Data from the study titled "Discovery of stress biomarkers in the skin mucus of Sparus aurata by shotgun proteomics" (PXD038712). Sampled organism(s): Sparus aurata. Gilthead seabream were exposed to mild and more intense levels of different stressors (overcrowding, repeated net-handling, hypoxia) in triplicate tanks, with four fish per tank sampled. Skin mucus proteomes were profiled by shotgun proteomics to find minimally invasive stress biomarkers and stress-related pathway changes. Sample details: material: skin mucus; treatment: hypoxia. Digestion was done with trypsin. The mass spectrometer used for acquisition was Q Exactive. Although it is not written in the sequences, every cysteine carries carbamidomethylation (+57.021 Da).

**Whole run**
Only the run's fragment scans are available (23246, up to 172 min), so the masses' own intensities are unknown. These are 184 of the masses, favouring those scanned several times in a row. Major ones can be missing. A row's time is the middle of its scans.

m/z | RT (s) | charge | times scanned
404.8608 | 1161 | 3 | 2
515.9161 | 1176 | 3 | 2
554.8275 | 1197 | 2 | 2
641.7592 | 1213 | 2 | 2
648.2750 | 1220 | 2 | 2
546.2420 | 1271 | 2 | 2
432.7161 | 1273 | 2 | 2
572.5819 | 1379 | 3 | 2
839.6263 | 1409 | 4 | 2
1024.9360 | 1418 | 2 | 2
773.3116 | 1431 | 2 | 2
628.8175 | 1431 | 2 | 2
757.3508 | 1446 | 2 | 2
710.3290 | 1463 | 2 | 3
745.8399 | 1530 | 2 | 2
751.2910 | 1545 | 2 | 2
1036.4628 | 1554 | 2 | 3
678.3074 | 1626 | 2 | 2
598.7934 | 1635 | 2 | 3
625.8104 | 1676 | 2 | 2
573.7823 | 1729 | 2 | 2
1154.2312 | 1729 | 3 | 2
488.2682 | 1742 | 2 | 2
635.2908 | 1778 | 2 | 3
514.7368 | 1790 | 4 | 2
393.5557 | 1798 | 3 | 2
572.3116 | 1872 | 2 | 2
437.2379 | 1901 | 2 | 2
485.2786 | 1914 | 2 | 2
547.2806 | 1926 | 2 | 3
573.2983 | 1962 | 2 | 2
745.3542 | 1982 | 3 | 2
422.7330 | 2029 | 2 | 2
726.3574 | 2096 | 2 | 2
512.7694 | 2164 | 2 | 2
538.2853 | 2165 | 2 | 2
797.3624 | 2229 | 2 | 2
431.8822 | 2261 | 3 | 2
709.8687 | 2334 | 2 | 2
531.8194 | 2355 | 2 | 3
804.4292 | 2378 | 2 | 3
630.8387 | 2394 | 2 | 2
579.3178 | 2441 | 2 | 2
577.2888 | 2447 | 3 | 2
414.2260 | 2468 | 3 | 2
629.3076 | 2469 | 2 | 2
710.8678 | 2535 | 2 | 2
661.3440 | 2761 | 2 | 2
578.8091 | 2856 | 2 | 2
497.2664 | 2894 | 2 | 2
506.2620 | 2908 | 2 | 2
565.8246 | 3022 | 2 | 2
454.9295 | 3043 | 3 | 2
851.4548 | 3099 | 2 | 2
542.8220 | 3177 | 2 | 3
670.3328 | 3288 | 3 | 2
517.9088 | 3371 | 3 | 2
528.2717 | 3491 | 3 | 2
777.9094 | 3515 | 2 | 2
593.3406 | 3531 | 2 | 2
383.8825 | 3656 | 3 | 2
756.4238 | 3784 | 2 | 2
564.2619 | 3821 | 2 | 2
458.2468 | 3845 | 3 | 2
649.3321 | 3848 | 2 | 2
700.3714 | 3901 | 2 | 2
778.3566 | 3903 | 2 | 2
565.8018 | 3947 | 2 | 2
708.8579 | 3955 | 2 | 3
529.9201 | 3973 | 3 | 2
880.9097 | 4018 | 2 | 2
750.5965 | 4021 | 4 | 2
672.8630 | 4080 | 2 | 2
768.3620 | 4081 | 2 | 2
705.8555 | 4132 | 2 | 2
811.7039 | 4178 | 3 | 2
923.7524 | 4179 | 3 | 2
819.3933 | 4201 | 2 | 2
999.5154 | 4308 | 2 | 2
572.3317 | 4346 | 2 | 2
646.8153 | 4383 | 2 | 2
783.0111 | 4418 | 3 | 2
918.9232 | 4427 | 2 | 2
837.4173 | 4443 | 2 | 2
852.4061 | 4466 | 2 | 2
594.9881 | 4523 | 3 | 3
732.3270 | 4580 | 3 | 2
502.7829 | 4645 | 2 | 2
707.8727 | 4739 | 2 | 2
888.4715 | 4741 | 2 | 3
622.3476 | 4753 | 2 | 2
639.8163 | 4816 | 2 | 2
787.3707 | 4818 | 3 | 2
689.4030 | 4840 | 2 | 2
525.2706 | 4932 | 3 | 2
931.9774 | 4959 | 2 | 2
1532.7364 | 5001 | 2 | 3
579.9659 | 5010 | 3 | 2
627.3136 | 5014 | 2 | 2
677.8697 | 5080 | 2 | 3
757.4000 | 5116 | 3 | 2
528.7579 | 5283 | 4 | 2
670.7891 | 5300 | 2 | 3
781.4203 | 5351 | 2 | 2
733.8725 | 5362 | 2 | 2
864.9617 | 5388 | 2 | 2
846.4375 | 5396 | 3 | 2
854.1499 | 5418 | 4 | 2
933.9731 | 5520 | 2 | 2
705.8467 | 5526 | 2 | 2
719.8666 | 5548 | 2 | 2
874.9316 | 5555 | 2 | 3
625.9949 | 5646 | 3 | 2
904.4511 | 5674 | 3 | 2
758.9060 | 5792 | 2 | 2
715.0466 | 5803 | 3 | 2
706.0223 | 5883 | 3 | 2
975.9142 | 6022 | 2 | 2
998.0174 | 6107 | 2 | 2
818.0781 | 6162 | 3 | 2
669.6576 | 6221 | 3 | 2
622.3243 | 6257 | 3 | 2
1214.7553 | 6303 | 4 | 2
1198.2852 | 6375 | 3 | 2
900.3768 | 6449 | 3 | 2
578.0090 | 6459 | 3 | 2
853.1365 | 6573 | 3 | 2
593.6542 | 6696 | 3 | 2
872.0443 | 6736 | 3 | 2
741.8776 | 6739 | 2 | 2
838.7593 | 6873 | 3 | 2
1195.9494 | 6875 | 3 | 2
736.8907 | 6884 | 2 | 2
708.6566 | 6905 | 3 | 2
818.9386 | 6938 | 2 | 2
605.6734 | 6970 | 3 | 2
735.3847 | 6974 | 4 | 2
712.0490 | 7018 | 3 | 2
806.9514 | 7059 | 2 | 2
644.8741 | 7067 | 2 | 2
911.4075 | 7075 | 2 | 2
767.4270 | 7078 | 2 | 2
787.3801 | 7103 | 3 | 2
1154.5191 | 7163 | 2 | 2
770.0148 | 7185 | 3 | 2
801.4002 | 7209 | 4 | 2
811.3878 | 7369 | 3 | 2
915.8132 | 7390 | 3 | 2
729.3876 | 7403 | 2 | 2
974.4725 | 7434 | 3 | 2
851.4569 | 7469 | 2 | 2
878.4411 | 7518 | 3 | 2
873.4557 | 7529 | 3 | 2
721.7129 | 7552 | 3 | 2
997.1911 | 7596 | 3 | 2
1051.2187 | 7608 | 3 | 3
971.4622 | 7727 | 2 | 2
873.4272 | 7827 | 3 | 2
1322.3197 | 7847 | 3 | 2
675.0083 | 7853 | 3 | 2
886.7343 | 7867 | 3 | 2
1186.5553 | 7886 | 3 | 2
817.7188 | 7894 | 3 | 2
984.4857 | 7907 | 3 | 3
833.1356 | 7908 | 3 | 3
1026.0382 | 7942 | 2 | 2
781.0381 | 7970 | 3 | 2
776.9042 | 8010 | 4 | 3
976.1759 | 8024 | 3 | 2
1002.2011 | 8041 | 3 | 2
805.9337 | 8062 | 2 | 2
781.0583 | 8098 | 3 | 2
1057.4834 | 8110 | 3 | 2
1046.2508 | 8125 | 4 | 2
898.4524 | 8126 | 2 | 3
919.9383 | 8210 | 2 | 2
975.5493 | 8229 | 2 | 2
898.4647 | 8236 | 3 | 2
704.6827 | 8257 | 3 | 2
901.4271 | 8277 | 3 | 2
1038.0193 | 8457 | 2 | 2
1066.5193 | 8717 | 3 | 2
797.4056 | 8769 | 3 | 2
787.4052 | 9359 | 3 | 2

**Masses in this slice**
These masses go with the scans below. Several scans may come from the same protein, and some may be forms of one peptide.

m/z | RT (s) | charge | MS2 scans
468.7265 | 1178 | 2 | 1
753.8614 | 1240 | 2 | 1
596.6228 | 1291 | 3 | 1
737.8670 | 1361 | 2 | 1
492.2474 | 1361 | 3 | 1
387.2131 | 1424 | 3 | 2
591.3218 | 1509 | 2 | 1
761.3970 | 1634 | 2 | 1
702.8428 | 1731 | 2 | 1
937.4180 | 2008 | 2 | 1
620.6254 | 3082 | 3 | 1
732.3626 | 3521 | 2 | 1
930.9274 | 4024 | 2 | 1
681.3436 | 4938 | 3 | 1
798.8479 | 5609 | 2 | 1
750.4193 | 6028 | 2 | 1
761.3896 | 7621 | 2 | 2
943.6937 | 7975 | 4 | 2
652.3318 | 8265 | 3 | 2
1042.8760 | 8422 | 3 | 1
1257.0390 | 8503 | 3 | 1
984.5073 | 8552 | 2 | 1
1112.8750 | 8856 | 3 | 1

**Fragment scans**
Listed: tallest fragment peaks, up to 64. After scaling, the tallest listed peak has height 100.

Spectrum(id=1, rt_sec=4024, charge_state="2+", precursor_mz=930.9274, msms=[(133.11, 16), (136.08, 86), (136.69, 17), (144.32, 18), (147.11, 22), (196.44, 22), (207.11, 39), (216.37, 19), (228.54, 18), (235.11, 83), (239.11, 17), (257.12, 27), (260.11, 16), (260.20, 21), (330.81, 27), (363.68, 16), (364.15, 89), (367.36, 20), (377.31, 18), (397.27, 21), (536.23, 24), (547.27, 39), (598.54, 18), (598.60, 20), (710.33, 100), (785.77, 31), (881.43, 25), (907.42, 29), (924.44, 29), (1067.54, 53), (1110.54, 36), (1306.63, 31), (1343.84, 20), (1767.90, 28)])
Labelled peaks: 147.11 (y1); 260.20 (y2); 547.27 (y5); 710.33 (y6); 235.11 (b2); 364.15 (b3); 207.11 (a2); 136.08 (imm. Y)
Peptide call: YAEMQ(+0.98)QSVGRYGDDLK
Posterior probability: 15%
Other contenders: YAEMQQ(+0.98)SVGRYGDDLK [15%]; YAEMQQSVGRYGDDLK with an M+1 precursor [5%]
Either deamidation, or the instrument picked a heavier isotope.

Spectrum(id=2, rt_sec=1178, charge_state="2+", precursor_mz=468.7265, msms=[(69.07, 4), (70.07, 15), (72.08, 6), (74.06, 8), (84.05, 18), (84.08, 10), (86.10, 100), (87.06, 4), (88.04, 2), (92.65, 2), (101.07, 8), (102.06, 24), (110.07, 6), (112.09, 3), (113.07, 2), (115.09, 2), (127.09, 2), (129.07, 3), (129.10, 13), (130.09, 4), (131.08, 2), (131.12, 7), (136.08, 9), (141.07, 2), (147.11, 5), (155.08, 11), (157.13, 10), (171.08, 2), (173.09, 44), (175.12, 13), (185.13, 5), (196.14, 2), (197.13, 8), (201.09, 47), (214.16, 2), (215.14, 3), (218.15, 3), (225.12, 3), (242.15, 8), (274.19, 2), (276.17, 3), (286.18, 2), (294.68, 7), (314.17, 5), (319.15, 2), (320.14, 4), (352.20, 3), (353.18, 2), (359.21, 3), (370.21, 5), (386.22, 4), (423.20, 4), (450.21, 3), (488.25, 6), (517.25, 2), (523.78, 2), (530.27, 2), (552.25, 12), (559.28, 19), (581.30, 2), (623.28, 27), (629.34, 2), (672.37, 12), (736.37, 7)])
Labelled peaks: 175.12 (y1); 276.17 (y2); 423.20 (y3); 552.25 (y4); 623.28 (y5); 736.37 (y6); 201.09 (b2); 314.17 (b3); 359.21 (y3-CH4SO); 488.25 (y4-CH4SO); 559.28 (y5-CH4SO); 672.37 (y6-CH4SO); 173.09 (a2); 286.18 (a3); 157.13 (int. IA-CO); 185.13 (int. IA); 74.06 (imm. T); 84.05 (imm. E-H2O); 86.10 (imm. L/I); 102.06 (imm. E); 112.09 (imm. R-NH3)
Peptide call: AEIAEM(+15.99)TR
Posterior probability: 99%
Other contenders: none

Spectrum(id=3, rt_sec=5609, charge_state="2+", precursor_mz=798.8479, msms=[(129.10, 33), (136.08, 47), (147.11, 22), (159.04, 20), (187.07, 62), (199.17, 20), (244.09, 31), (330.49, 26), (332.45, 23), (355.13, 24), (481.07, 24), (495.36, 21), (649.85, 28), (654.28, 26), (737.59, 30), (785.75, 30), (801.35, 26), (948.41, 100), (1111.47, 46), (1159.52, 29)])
Labelled peaks: 147.11 (y1); 801.35 (y7); 948.41 (y8); 1111.47 (y9); 187.07 (b2); 244.09 (b3); 129.10 (y1-H2O); 355.13 (b4-H2O); 136.08 (imm. Y)
Peptide call: EGGELYFSDMYASK
Posterior probability: 90%
Other contenders: none

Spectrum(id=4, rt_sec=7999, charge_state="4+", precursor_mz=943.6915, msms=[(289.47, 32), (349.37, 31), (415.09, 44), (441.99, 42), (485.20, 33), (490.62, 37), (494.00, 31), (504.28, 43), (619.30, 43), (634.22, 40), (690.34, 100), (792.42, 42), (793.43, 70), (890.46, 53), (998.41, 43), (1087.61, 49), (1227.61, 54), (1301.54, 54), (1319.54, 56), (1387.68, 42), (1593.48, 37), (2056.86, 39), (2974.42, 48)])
Labelled peaks: 504.28 (y5); 619.30 (y6); 690.34 (y7); 890.46 (y9); 1387.68 (y27²⁺); 998.41 (b9); 1319.54 (b12); 1301.54 (b12-H2O); 485.20 (int. PSGDQ)
Peptide call: DCGGWVHSVSFSPSGDQLAWVAHNSSITVADATQGK
Posterior probability: 60%
Other contenders: none

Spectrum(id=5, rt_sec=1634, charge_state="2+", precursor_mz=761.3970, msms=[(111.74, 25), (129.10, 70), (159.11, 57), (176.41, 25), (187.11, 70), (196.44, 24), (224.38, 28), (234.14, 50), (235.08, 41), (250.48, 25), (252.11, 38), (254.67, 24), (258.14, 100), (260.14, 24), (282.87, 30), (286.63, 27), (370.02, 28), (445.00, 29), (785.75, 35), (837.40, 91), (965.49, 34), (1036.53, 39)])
Labelled peaks: 234.14 (y2); 837.40 (y7); 965.49 (y8); 1036.53 (y9); 187.11 (b2); 258.14 (b3); 129.10 (y1-H2O); 159.11 (a2)
Peptide call: SVAVQAKPETFESK with an M+1 precursor
Posterior probability: 60%
Other contenders: SVAVQ(+0.98)AKPETFESK [30%]
Either deamidation, or the instrument picked a heavier isotope.

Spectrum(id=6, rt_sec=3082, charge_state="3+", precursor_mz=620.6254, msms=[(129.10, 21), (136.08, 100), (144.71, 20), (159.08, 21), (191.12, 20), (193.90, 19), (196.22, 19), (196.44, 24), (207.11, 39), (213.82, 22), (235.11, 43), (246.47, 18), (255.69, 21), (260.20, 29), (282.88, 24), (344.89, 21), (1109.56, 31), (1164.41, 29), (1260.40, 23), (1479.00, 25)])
Labelled peaks: 260.20 (y2); 1109.56 (y10); 235.11 (b2); 129.10 (y1-H2O); 207.11 (a2); 136.08 (imm. Y)
Peptide call: YAEMQQSVGRYGDDLK
Posterior probability: 60%
Other contenders: none

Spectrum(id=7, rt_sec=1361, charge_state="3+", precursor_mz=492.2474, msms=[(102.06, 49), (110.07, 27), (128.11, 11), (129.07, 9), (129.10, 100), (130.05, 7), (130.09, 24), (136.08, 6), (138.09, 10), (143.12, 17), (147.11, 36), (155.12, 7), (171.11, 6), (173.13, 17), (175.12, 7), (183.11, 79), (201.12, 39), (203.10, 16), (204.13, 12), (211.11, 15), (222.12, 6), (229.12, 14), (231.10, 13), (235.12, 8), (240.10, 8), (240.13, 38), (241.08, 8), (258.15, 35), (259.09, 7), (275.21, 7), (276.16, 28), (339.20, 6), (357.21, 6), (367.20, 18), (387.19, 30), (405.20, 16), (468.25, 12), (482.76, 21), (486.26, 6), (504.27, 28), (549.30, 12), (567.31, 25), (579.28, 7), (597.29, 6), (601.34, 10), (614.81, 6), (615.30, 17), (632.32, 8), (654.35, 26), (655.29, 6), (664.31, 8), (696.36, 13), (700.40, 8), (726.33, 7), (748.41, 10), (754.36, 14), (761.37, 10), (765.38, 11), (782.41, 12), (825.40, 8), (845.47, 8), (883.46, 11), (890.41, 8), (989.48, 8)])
Labelled peaks: 147.11 (y1); 276.16 (y2); 405.20 (y3); 203.10 (y3²⁺); 504.27 (y4); 632.32 (y5); 761.37 (y6); 890.41 (y7); 989.48 (y8); 229.12 (b2); 486.26 (b4); 129.10 (y1-H2O); 130.09 (y1-NH3); 258.15 (y2-H2O); 387.19 (y3-H2O); 615.30 (y5-NH3); 614.81 (y10-H2O²⁺); 211.11 (b2-H2O); 468.25 (b4-H2O); 235.12 (b4-NH3²⁺); 567.31 (b5-H2O); 696.36 (b6-H2O); 825.40 (b7-H2O); 102.06 (a1); 201.12 (a2); 231.10 (int. EE-CO); 241.08 (int. EE-H2O); 259.09 (int. EE); 339.20 (int. VEK-H2O); 357.21 (int. VEK)
Peptide call: EVEKVEEQVEEK
Posterior probability: 99%
Other contenders: none

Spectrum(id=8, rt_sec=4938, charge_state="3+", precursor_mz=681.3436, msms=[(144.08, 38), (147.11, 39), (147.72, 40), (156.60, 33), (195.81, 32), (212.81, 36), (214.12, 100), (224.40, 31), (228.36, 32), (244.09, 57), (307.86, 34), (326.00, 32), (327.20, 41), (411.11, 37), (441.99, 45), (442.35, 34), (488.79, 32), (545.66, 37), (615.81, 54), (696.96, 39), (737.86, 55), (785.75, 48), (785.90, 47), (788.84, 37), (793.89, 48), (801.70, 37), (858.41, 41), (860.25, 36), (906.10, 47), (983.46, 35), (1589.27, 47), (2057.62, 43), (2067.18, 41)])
Labelled peaks: 147.11 (y1); 615.81 (y12²⁺); 793.89 (y15²⁺); 858.41 (y16²⁺); 214.12 (b2); 327.20 (b3); 244.09 (int. GEG)
Peptide call: VNLEDQINEAEARGEGAVK
Posterior probability: 90%
Other contenders: none

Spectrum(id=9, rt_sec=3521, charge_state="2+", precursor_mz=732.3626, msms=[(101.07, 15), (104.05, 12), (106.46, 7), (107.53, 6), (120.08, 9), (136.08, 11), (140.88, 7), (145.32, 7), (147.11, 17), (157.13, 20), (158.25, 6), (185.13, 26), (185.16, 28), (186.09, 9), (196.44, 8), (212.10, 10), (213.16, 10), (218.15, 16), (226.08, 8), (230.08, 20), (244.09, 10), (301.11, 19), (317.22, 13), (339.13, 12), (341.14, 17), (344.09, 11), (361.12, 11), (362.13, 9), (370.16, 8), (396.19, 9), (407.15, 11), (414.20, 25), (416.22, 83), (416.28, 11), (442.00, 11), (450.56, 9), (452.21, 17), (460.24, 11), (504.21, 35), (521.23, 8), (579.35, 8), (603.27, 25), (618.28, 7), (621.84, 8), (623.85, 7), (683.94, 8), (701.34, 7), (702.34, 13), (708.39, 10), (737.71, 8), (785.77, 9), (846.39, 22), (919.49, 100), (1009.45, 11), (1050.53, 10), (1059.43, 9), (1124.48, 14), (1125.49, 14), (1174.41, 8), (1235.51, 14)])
Labelled peaks: 147.11 (y1); 218.15 (y2); 317.22 (y3); 416.28 (y4); 579.35 (y5); 708.39 (y6); 919.49 (y8); 460.24 (y8²⁺); 1050.53 (y9); 185.13 (b2); 414.20 (b4); 396.19 (b4-H2O); 157.13 (a2); 301.11 (int. AND); 341.14 (int. PNE); 361.12 (int. NDM); 407.15 (int. NEY); 504.21 (int. PNEY); 603.27 (int. PNEYV); 702.34 (int. PNEYVV); 104.05 (imm. M); 136.08 (imm. Y)
Peptide call: LANDMPNEYVVAK
Posterior probability: 99%
Other contenders: none

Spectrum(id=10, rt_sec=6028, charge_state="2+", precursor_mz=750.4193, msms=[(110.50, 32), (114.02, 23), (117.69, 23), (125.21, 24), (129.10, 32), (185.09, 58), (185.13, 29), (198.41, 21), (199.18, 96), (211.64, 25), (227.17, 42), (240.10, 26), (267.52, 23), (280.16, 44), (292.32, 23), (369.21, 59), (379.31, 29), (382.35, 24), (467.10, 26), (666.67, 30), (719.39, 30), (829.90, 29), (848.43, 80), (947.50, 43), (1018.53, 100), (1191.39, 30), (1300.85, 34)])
Labelled peaks: 719.39 (y7); 848.43 (y8); 947.50 (y9); 1018.53 (y10); 185.13 (b2); 369.21 (b4); 129.10 (y1-H2O)
Peptide call: IAPSIAVESVSDALK
Posterior probability: 90%
Other contenders: none

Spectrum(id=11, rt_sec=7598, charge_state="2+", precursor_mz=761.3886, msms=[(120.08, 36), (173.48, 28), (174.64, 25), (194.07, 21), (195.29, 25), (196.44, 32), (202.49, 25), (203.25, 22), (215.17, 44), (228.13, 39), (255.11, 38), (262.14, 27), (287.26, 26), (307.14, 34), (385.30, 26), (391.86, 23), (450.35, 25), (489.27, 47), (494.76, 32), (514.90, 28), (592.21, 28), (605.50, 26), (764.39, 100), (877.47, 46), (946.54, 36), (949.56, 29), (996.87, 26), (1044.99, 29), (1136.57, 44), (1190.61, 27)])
Labelled peaks: 262.14 (y2); 489.27 (y4); 764.39 (y6); 877.47 (y7); 1136.57 (y9); 228.13 (b3); 120.08 (imm. F)
Peptide call: GGLSAMQLFQNLDK
Posterior probability: 90%
Other contenders: none

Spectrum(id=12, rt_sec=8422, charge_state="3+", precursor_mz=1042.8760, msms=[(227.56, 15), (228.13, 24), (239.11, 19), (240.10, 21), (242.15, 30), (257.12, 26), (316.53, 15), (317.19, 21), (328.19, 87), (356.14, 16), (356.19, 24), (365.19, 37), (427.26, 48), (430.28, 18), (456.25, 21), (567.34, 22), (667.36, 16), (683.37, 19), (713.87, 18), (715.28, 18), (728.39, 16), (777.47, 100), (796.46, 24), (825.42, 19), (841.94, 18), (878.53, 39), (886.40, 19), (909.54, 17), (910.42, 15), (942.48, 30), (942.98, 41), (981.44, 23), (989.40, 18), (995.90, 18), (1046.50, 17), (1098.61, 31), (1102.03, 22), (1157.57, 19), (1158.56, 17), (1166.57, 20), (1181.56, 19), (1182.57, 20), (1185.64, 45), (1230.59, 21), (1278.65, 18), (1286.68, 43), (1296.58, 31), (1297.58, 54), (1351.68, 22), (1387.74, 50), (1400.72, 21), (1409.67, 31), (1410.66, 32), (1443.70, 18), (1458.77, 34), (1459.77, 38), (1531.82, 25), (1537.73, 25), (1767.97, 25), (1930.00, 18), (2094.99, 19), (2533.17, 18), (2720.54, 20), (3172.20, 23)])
Labelled peaks: 317.19 (y3); 430.28 (y4); 567.34 (y5); 777.47 (y7); 878.53 (y8); 1098.61 (y10); 1185.64 (y11); 1286.68 (y12); 1387.74 (y13); 1458.77 (y14); 328.19 (b3); 427.26 (b4); 683.37 (b6); 796.46 (b7); 909.54 (b8); 1157.57 (y23-NH3²⁺); 257.12 (int. ANA); 356.19 (int. VQQ); 456.25 (int. DIVQ); 1459.77 (y14 M+1)
Peptide call: VDIVQQLLQCGASANAATTSGYTPLHLAAR
Posterior probability: 99%
Other contenders: none

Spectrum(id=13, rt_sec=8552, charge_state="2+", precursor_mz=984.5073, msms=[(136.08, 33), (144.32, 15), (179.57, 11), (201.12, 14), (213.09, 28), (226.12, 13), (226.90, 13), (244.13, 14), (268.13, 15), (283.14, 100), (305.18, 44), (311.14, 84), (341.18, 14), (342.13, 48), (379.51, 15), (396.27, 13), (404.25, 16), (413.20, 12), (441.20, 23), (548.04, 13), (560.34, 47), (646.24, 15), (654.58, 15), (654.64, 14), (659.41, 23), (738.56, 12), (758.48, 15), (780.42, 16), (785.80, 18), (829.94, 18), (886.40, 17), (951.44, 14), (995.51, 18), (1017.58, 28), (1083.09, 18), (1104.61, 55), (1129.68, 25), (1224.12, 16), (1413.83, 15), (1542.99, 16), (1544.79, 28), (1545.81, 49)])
Labelled peaks: 305.18 (y3); 404.25 (y4); 560.34 (y6); 659.41 (y7); 758.48 (y8); 1017.58 (y10); 1104.61 (y11); 1544.79 (y15); 311.14 (b2); 951.44 (b8); 283.14 (a2); 201.12 (int. VT); 213.09 (int. PD); 342.13 (int. PDE); 441.20 (int. PDEV); 136.08 (imm. Y); 1545.81 (y15 M+1)
Peptide call: FYLPDEVSMQVVGVVTGK
Posterior probability: 99%
Other contenders: none

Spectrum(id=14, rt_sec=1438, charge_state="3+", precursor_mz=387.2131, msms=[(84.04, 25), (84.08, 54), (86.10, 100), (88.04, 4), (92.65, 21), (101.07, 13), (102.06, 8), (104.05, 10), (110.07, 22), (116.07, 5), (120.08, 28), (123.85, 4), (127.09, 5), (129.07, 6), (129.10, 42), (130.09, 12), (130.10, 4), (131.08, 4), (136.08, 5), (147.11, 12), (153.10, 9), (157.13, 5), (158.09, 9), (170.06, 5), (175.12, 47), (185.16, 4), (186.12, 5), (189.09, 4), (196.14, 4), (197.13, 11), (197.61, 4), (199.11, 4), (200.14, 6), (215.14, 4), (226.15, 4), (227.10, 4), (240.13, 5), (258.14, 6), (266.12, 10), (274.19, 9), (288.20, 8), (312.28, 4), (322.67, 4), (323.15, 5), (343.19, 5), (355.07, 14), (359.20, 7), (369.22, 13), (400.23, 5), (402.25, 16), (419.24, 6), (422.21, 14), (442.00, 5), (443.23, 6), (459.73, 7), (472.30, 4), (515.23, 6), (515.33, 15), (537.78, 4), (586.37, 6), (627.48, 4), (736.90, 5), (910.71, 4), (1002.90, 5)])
Labelled peaks: 175.12 (y1); 274.19 (y2); 402.25 (y3); 515.33 (y4); 586.37 (y5); 359.20 (y6²⁺); 200.14 (b2); 443.23 (b4); 158.09 (y1-NH3); 84.04 (imm. Q-NH3); 84.08 (imm. K-NH3); 86.10 (imm. L/I); 88.04 (imm. D); 101.07 (imm. Q); 104.05 (imm. M)
Peptide call: AKQDMALQVR
Posterior probability: 99%
Other contenders: none

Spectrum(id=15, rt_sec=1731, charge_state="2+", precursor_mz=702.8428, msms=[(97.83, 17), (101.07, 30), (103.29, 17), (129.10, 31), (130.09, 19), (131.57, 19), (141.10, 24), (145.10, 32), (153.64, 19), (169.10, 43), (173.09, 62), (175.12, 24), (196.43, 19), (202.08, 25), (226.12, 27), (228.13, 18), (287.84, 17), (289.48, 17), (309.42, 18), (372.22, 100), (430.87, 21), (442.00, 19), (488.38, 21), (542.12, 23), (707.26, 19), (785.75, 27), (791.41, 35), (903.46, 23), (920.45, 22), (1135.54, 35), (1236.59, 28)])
Labelled peaks: 791.41 (y7); 920.45 (y8); 1135.54 (y10); 1236.59 (y11); 169.10 (b2); 129.10 (y1-H2O); 130.09 (y1-NH3); 141.10 (a2); 101.07 (imm. Q)
Peptide call: APTSQESQLNAMK
Posterior probability: 90%
Other contenders: none

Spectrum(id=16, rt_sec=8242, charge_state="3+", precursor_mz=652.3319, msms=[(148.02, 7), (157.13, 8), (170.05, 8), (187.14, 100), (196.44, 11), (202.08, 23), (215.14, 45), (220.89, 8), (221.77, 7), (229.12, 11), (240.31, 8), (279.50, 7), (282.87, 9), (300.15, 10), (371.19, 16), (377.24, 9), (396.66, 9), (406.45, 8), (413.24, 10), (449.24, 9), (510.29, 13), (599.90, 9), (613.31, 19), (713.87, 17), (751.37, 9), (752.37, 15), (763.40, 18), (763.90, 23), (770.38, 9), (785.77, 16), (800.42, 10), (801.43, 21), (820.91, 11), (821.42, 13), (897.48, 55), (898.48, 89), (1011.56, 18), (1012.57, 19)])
Labelled peaks: 510.29 (y8²⁺); 713.87 (y11²⁺); 763.40 (y12²⁺); 820.91 (y13²⁺); 202.08 (b2); 763.90 (y12²⁺ M+1); 821.42 (y13²⁺ M+1)
Peptide call: SNIDVMFEAYINNLRR
Posterior probability: 90%
Other contenders: none

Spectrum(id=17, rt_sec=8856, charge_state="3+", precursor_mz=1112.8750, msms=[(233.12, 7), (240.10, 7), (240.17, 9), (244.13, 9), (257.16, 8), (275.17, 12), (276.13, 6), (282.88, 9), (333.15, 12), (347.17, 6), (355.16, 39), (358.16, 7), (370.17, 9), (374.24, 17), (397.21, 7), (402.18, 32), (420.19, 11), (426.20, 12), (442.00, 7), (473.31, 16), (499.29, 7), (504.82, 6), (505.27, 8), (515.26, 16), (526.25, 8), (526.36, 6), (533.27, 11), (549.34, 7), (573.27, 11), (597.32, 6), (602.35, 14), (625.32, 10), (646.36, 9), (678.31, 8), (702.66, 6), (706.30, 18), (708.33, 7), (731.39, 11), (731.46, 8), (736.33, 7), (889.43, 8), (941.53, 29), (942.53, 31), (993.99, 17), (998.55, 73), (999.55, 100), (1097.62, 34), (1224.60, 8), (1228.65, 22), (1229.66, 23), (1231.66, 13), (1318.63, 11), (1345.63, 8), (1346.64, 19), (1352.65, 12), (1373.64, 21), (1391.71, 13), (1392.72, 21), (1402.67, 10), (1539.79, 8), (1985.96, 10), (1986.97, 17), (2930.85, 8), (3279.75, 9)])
Labelled peaks: 275.17 (y2); 374.24 (y3); 473.31 (y4); 602.35 (y5); 731.39 (y6); 941.53 (y8); 998.55 (y9); 1097.62 (y10); 1228.65 (y11); 1391.71 (y12); 1985.96 (y17); 1224.60 (y21²⁺); 1402.67 (y25²⁺); 333.15 (b3); 420.19 (b4); 533.27 (b5); 646.36 (b6); 889.43 (b9); 257.16 (y2-H2O); 402.18 (b4-H2O); 515.26 (b5-H2O); 505.27 (a5); 347.17 (int. QAF); 358.16 (int. EEV); 397.21 (int. DALP); 942.53 (y8 M+1); 1229.66 (y11 M+1); 1392.72 (y12 M+1); 1986.97 (y17 M+1)
Peptide call: GFQSILGGEYDALPEQAFYMVGPIEEVVQK and a sodium ion in place of a proton (+21.982 Da), position not fixed by the fragments
Posterior probability: 90%
Other contenders: none

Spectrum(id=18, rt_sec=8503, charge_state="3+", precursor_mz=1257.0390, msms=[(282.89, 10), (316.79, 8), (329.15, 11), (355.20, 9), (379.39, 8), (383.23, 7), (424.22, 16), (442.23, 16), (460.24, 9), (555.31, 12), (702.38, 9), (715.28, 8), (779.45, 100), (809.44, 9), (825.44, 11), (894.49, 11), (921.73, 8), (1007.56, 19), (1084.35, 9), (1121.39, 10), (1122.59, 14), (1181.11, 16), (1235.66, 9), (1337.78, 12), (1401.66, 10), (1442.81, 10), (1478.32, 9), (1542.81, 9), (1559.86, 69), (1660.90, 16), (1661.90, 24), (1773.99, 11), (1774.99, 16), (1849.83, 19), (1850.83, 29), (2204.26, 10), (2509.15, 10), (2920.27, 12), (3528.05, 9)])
Labelled peaks: 779.45 (y7); 894.49 (y8); 1007.56 (y9); 1122.59 (y10); 1559.86 (y14); 1660.90 (y15); 1773.99 (y16); 460.24 (b5); 442.23 (b5-H2O); 555.31 (b6-H2O); 825.44 (b9-H2O); 383.23 (int. APIT); 1661.90 (y15 M+1); 1774.99 (y16 M+1)
Peptide call: ISTGTIQAAPITAVTVNRSLLTPLNIDIDPTVHAVR with an M+1 precursor
Posterior probability: 85%
Other contenders: none

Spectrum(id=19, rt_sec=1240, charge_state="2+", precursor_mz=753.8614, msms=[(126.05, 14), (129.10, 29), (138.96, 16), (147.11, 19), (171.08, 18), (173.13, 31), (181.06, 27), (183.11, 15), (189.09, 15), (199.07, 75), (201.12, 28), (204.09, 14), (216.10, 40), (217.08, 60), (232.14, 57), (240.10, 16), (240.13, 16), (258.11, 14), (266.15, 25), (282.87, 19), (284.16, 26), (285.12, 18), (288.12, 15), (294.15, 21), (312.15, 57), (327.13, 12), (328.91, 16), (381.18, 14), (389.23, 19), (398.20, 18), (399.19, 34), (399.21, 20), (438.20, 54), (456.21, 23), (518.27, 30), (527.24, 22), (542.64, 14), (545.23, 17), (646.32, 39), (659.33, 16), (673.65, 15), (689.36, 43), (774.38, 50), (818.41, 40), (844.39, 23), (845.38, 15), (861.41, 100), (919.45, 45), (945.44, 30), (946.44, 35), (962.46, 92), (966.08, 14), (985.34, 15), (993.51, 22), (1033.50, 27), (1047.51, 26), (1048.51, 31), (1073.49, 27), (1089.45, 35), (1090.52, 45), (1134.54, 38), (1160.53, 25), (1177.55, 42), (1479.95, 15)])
Labelled peaks: 232.14 (y2); 389.23 (y3); 518.27 (y4); 646.32 (y5); 774.38 (y6); 861.41 (y7); 962.46 (y8); 1033.50 (y9); 1090.52 (y10); 1177.55 (y11); 217.08 (b2); 844.39 (y7-NH3); 945.44 (y8-NH3); 1073.49 (y10-NH3); 1160.53 (y11-NH3); 199.07 (b2-H2O); 312.15 (b3-H2O); 399.19 (b4-H2O); 456.21 (b5-H2O); 527.24 (b6-H2O); 189.09 (a2); 173.13 (int. SL-CO); 183.11 (int. SL-H2O); 201.12 (int. SL); 216.10 (int. SQ); 240.10 (int. QE-H2O); 258.11 (int. QE); 946.44 (y8-NH3 M+1)
Peptide call: ESLSGATSQQER(+0.98)GR
Posterior probability: 85%
Other contenders: none

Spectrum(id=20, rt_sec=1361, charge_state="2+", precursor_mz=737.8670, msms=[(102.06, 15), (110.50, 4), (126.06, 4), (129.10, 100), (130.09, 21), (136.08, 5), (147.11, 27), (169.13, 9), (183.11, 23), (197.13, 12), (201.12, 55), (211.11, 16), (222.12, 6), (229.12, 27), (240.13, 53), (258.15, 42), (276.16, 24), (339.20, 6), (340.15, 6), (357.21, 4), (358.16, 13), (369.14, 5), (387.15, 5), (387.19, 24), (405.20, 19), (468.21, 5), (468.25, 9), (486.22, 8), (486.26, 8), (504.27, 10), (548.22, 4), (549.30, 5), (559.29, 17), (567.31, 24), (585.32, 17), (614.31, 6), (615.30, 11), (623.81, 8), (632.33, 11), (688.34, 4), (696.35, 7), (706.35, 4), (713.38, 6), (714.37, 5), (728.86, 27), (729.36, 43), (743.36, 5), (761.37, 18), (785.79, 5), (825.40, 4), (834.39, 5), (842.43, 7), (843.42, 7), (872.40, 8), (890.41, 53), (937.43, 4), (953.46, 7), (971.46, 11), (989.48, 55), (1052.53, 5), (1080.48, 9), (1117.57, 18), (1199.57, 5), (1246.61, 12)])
Same neutral mass as scan 7, at another charge and at about the same time. Recurring here: scan 7's y1, y2, y3, y4, y5, y6, y7 and y8.
Labelled peaks: 147.11 (y1); 276.16 (y2); 405.20 (y3); 504.27 (y4); 632.33 (y5); 761.37 (y6); 890.41 (y7); 989.48 (y8); 1117.57 (y9); 559.29 (y9²⁺); 1246.61 (y10); 623.81 (y10²⁺); 229.12 (b2); 358.16 (b3); 486.26 (b4); 585.32 (b5); 714.37 (b6); 843.42 (b7); 971.46 (b8); 1199.57 (b10); 129.10 (y1-H2O); 130.09 (y1-NH3); 258.15 (y2-H2O); 387.19 (y3-H2O); 614.31 (y5-H2O); 615.30 (y5-NH3); 743.36 (y6-H2O); 872.40 (y7-H2O); 211.11 (b2-H2O); 340.15 (b3-H2O); 468.25 (b4-H2O); 567.31 (b5-H2O); 696.35 (b6-H2O); 825.40 (b7-H2O); 953.46 (b8-H2O); 1052.53 (b9-H2O); 102.06 (a1); 201.12 (a2); 728.86 (precursor-H2O²⁺); 339.20 (int. VEK-H2O); 357.21 (int. VEK); 369.14 (int. EEQ-H2O); 387.15 (int. EEQ); 486.22 (int. VEEQ); 729.36 (precursor-H2O²⁺ M+1)
Peptide call: EVEKVEEQVEEK
Posterior probability: 99%
Other contenders: none

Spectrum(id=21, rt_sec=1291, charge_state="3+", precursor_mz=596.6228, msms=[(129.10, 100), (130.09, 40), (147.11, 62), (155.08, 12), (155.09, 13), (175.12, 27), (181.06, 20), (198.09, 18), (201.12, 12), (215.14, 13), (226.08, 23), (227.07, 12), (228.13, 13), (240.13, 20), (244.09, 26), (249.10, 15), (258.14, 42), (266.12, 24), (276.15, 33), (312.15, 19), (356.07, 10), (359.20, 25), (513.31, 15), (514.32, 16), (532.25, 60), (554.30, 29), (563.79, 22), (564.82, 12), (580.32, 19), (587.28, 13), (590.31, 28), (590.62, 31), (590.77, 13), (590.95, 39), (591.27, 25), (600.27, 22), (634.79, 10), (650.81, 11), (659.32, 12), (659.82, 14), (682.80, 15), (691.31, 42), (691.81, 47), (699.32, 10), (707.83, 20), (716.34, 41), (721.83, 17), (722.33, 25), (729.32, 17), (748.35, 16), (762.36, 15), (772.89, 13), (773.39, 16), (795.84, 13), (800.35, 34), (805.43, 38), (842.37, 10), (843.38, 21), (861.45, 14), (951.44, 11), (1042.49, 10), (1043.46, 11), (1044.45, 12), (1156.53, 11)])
Labelled peaks: 147.11 (y1); 276.15 (y2); 590.31 (y5); 762.36 (y7); 659.32 (y12²⁺); 716.34 (y13²⁺); 772.89 (y14²⁺); 244.09 (b2); 129.10 (y1-H2O); 130.09 (y1-NH3); 258.14 (y2-H2O); 650.81 (y12-NH3²⁺); 707.83 (y13-NH3²⁺); 226.08 (b2-H2O); 227.07 (b2-NH3); 590.77 (b11-H2O²⁺); 691.31 (b13-H2O²⁺); 590.62 (precursor-H2O³⁺); 228.13 (int. IN); 590.95 (precursor-H2O³⁺ M+1); 659.82 (y12²⁺ M+1); 691.81 (b13-H2O²⁺ M+1); 773.39 (y14²⁺ M+1)
Peptide call: QDINQARAEGDSNIEK
Posterior probability: 90%
Other contenders: none

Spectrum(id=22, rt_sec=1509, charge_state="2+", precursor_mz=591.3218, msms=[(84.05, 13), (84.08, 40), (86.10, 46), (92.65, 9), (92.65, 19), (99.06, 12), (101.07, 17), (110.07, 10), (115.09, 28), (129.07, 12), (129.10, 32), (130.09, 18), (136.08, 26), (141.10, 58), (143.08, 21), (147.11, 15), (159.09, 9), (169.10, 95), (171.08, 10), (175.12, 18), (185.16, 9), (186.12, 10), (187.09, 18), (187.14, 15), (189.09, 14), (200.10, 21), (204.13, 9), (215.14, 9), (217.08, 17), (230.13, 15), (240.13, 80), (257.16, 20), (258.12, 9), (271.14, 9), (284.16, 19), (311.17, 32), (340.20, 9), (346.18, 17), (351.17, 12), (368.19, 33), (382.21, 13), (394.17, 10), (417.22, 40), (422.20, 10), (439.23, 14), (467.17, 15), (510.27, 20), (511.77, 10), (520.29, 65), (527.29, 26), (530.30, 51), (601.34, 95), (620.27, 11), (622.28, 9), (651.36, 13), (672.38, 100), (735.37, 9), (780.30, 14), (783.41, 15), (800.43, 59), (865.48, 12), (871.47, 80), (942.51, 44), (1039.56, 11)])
Labelled peaks: 175.12 (y1); 346.18 (y3); 417.22 (y4); 530.30 (y5); 601.34 (y6); 672.38 (y7); 800.43 (y8); 871.47 (y9); 942.51 (y10); 1039.56 (y11); 520.29 (y11²⁺); 143.08 (b2); 240.13 (b3); 311.17 (b4); 382.21 (b5); 510.27 (b6); 783.41 (y8-NH3); 511.77 (y11-NH3²⁺); 115.09 (a2); 141.10 (int. AP-CO); 169.10 (int. AP); 200.10 (int. AQ); 271.14 (int. AAQ); 368.19 (int. PAAQ); 439.23 (int. PAAQA); 84.05 (imm. Q-NH3); 86.10 (imm. L/I); 101.07 (imm. Q)
Peptide call: AAPAAQAALANGR
Posterior probability: 99%
Other contenders: none

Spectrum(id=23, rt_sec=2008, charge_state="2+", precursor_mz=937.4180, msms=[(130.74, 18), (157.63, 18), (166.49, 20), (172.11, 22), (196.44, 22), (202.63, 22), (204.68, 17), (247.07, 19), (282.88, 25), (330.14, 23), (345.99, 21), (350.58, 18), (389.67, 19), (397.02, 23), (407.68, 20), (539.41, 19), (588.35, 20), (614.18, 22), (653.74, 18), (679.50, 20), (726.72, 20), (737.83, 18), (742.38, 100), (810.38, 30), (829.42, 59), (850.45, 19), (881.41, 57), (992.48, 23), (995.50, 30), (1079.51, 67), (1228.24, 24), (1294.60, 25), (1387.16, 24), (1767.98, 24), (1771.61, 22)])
Labelled peaks: 742.38 (y8); 829.42 (y9); 992.48 (y10); 1079.51 (y11)
Peptide call: GRDYSSQ(+0.98)SYSPSGAGPTR
Posterior probability: 40%
Other contenders: GRDYSSQSYSPSGAGPTR with an M+1 precursor [15%]
Either deamidation, or the instrument picked a heavier isotope.

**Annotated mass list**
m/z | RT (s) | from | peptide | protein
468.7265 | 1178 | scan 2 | AEIAEM(+15.99)TR | Keratin, type II cytoskeletal 8-like (A0A671XHD7) (or a close relative)
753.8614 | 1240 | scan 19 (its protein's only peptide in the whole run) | ESLSGATSQQER(+0.98)GR | Uncharacterized LOC115576412 (A0A671WK44) (rests on one peptide)
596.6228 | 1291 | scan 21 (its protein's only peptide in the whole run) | QDINQARAEGDSNIEK | Keratin, type II cytoskeletal 8 (A0A671WU88) (or a close relative) (rests on one peptide)
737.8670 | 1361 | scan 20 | EVEKVEEQVEEK | Keratin, type II cytoskeletal 8-like (A0A671XHD7) (or a close relative)
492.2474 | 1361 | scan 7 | EVEKVEEQVEEK | Keratin, type II cytoskeletal 8-like (A0A671XHD7) (or a close relative)
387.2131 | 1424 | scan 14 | AKQDMALQVR | Keratin, type II cytoskeletal 8-like (A0A671XHD7) (or a close relative)
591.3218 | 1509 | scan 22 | AAPAAQAALANGR | ATP5F1B
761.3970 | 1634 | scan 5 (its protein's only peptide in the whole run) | SVAVQAKPETFESK with an M+1 precursor (uncertain) | Uncharacterized LOC115576412 (A0A671WK44) (rests on one peptide)
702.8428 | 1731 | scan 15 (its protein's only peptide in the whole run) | APTSQESQLNAMK | INTS12 (rests on one peptide)
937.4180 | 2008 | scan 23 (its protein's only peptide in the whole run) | GRDYSSQ(+0.98)SYSPSGAGPTR (only a guess) | Keratin, type II cytoskeletal 8 (A0A671WU88) (or a close relative), if the peptide is right (rests on one peptide)
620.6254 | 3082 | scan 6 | YAEMQQSVGRYGDDLK (uncertain) | Keratin, type II cytoskeletal 8-like (A0A671XHD7) (or a close relative), if the peptide is right
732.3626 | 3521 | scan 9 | LANDMPNEYVVAK | TJP2
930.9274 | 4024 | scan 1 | YAEMQ(+0.98)QSVGRYGDDLK (only a guess) | Keratin, type II cytoskeletal 8-like (A0A671XHD7) (or a close relative), if the peptide is right
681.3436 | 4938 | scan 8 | VNLEDQINEAEARGEGAVK | Intermediate filament protein ON3-like (A0A671YCQ4)
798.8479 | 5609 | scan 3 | EGGELYFSDMYASK | Arsenite methyltransferase (A0A671XKW9)
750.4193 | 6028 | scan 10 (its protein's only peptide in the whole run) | IAPSIAVESVSDALK | CPS1 (rests on one peptide)
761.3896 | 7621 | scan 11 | GGLSAMQLFQNLDK | Actin-related protein 2/3 complex subunit (A0A671UDP1)
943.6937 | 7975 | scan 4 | DCGGWVHSVSFSPSGDQLAWVAHNSSITVADATQGK (uncertain) | Actin-related protein 2/3 complex subunit (A0A671UDP1), if the peptide is right
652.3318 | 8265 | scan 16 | SNIDVMFEAYINNLRR | Keratin, type II cytoskeletal 8-like (A0A671XHD7) (or a close relative)
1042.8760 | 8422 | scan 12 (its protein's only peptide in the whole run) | VDIVQQLLQCGASANAATTSGYTPLHLAAR | ANK3 (rests on one peptide)
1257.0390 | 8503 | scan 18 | ISTGTIQAAPITAVTVNRSLLTPLNIDIDPTVHAVR with an M+1 precursor | Intermediate filament protein ON3-like (A0A671YCQ4)
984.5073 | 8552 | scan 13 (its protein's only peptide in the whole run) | FYLPDEVSMQVVGVVTGK | Uncharacterized protein (A0A671UJV1) (rests on one peptide)
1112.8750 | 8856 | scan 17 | GFQSILGGEYDALPEQAFYMVGPIEEVVQK and a sodium ion in place of a proton (+21.982 Da), position not fixed by the fragments | ATP5F1B

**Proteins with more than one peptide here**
- Scans 2, 7, 14, 16 and 20: 4 peptides of Keratin, type II cytoskeletal 8-like (LOC115583920, A0A671XHD7). These scans cover residues 203-218, 374-381, 432-441 and 558-569 of its 613 residues. Scans 1 and 6 may belong here too.
- Scans 5 and 19: 2 peptides of Uncharacterized LOC115576412 (LOC115576412, A0A671WK44). These scans cover residues 1085-1098 and 1632-1645 of its 2113 residues.
- Scans 8 and 18: 2 peptides of Intermediate filament protein ON3-like (LOC115585627, A0A671YCQ4). These scans cover residues 33-68 and 309-327 of its 424 residues.
- Scans 17 and 22: 2 peptides of ATP synthase subunit beta (ATP5F1B, A0A671YXY2). These scans cover residues 63-75 and 503-532 of its 541 residues.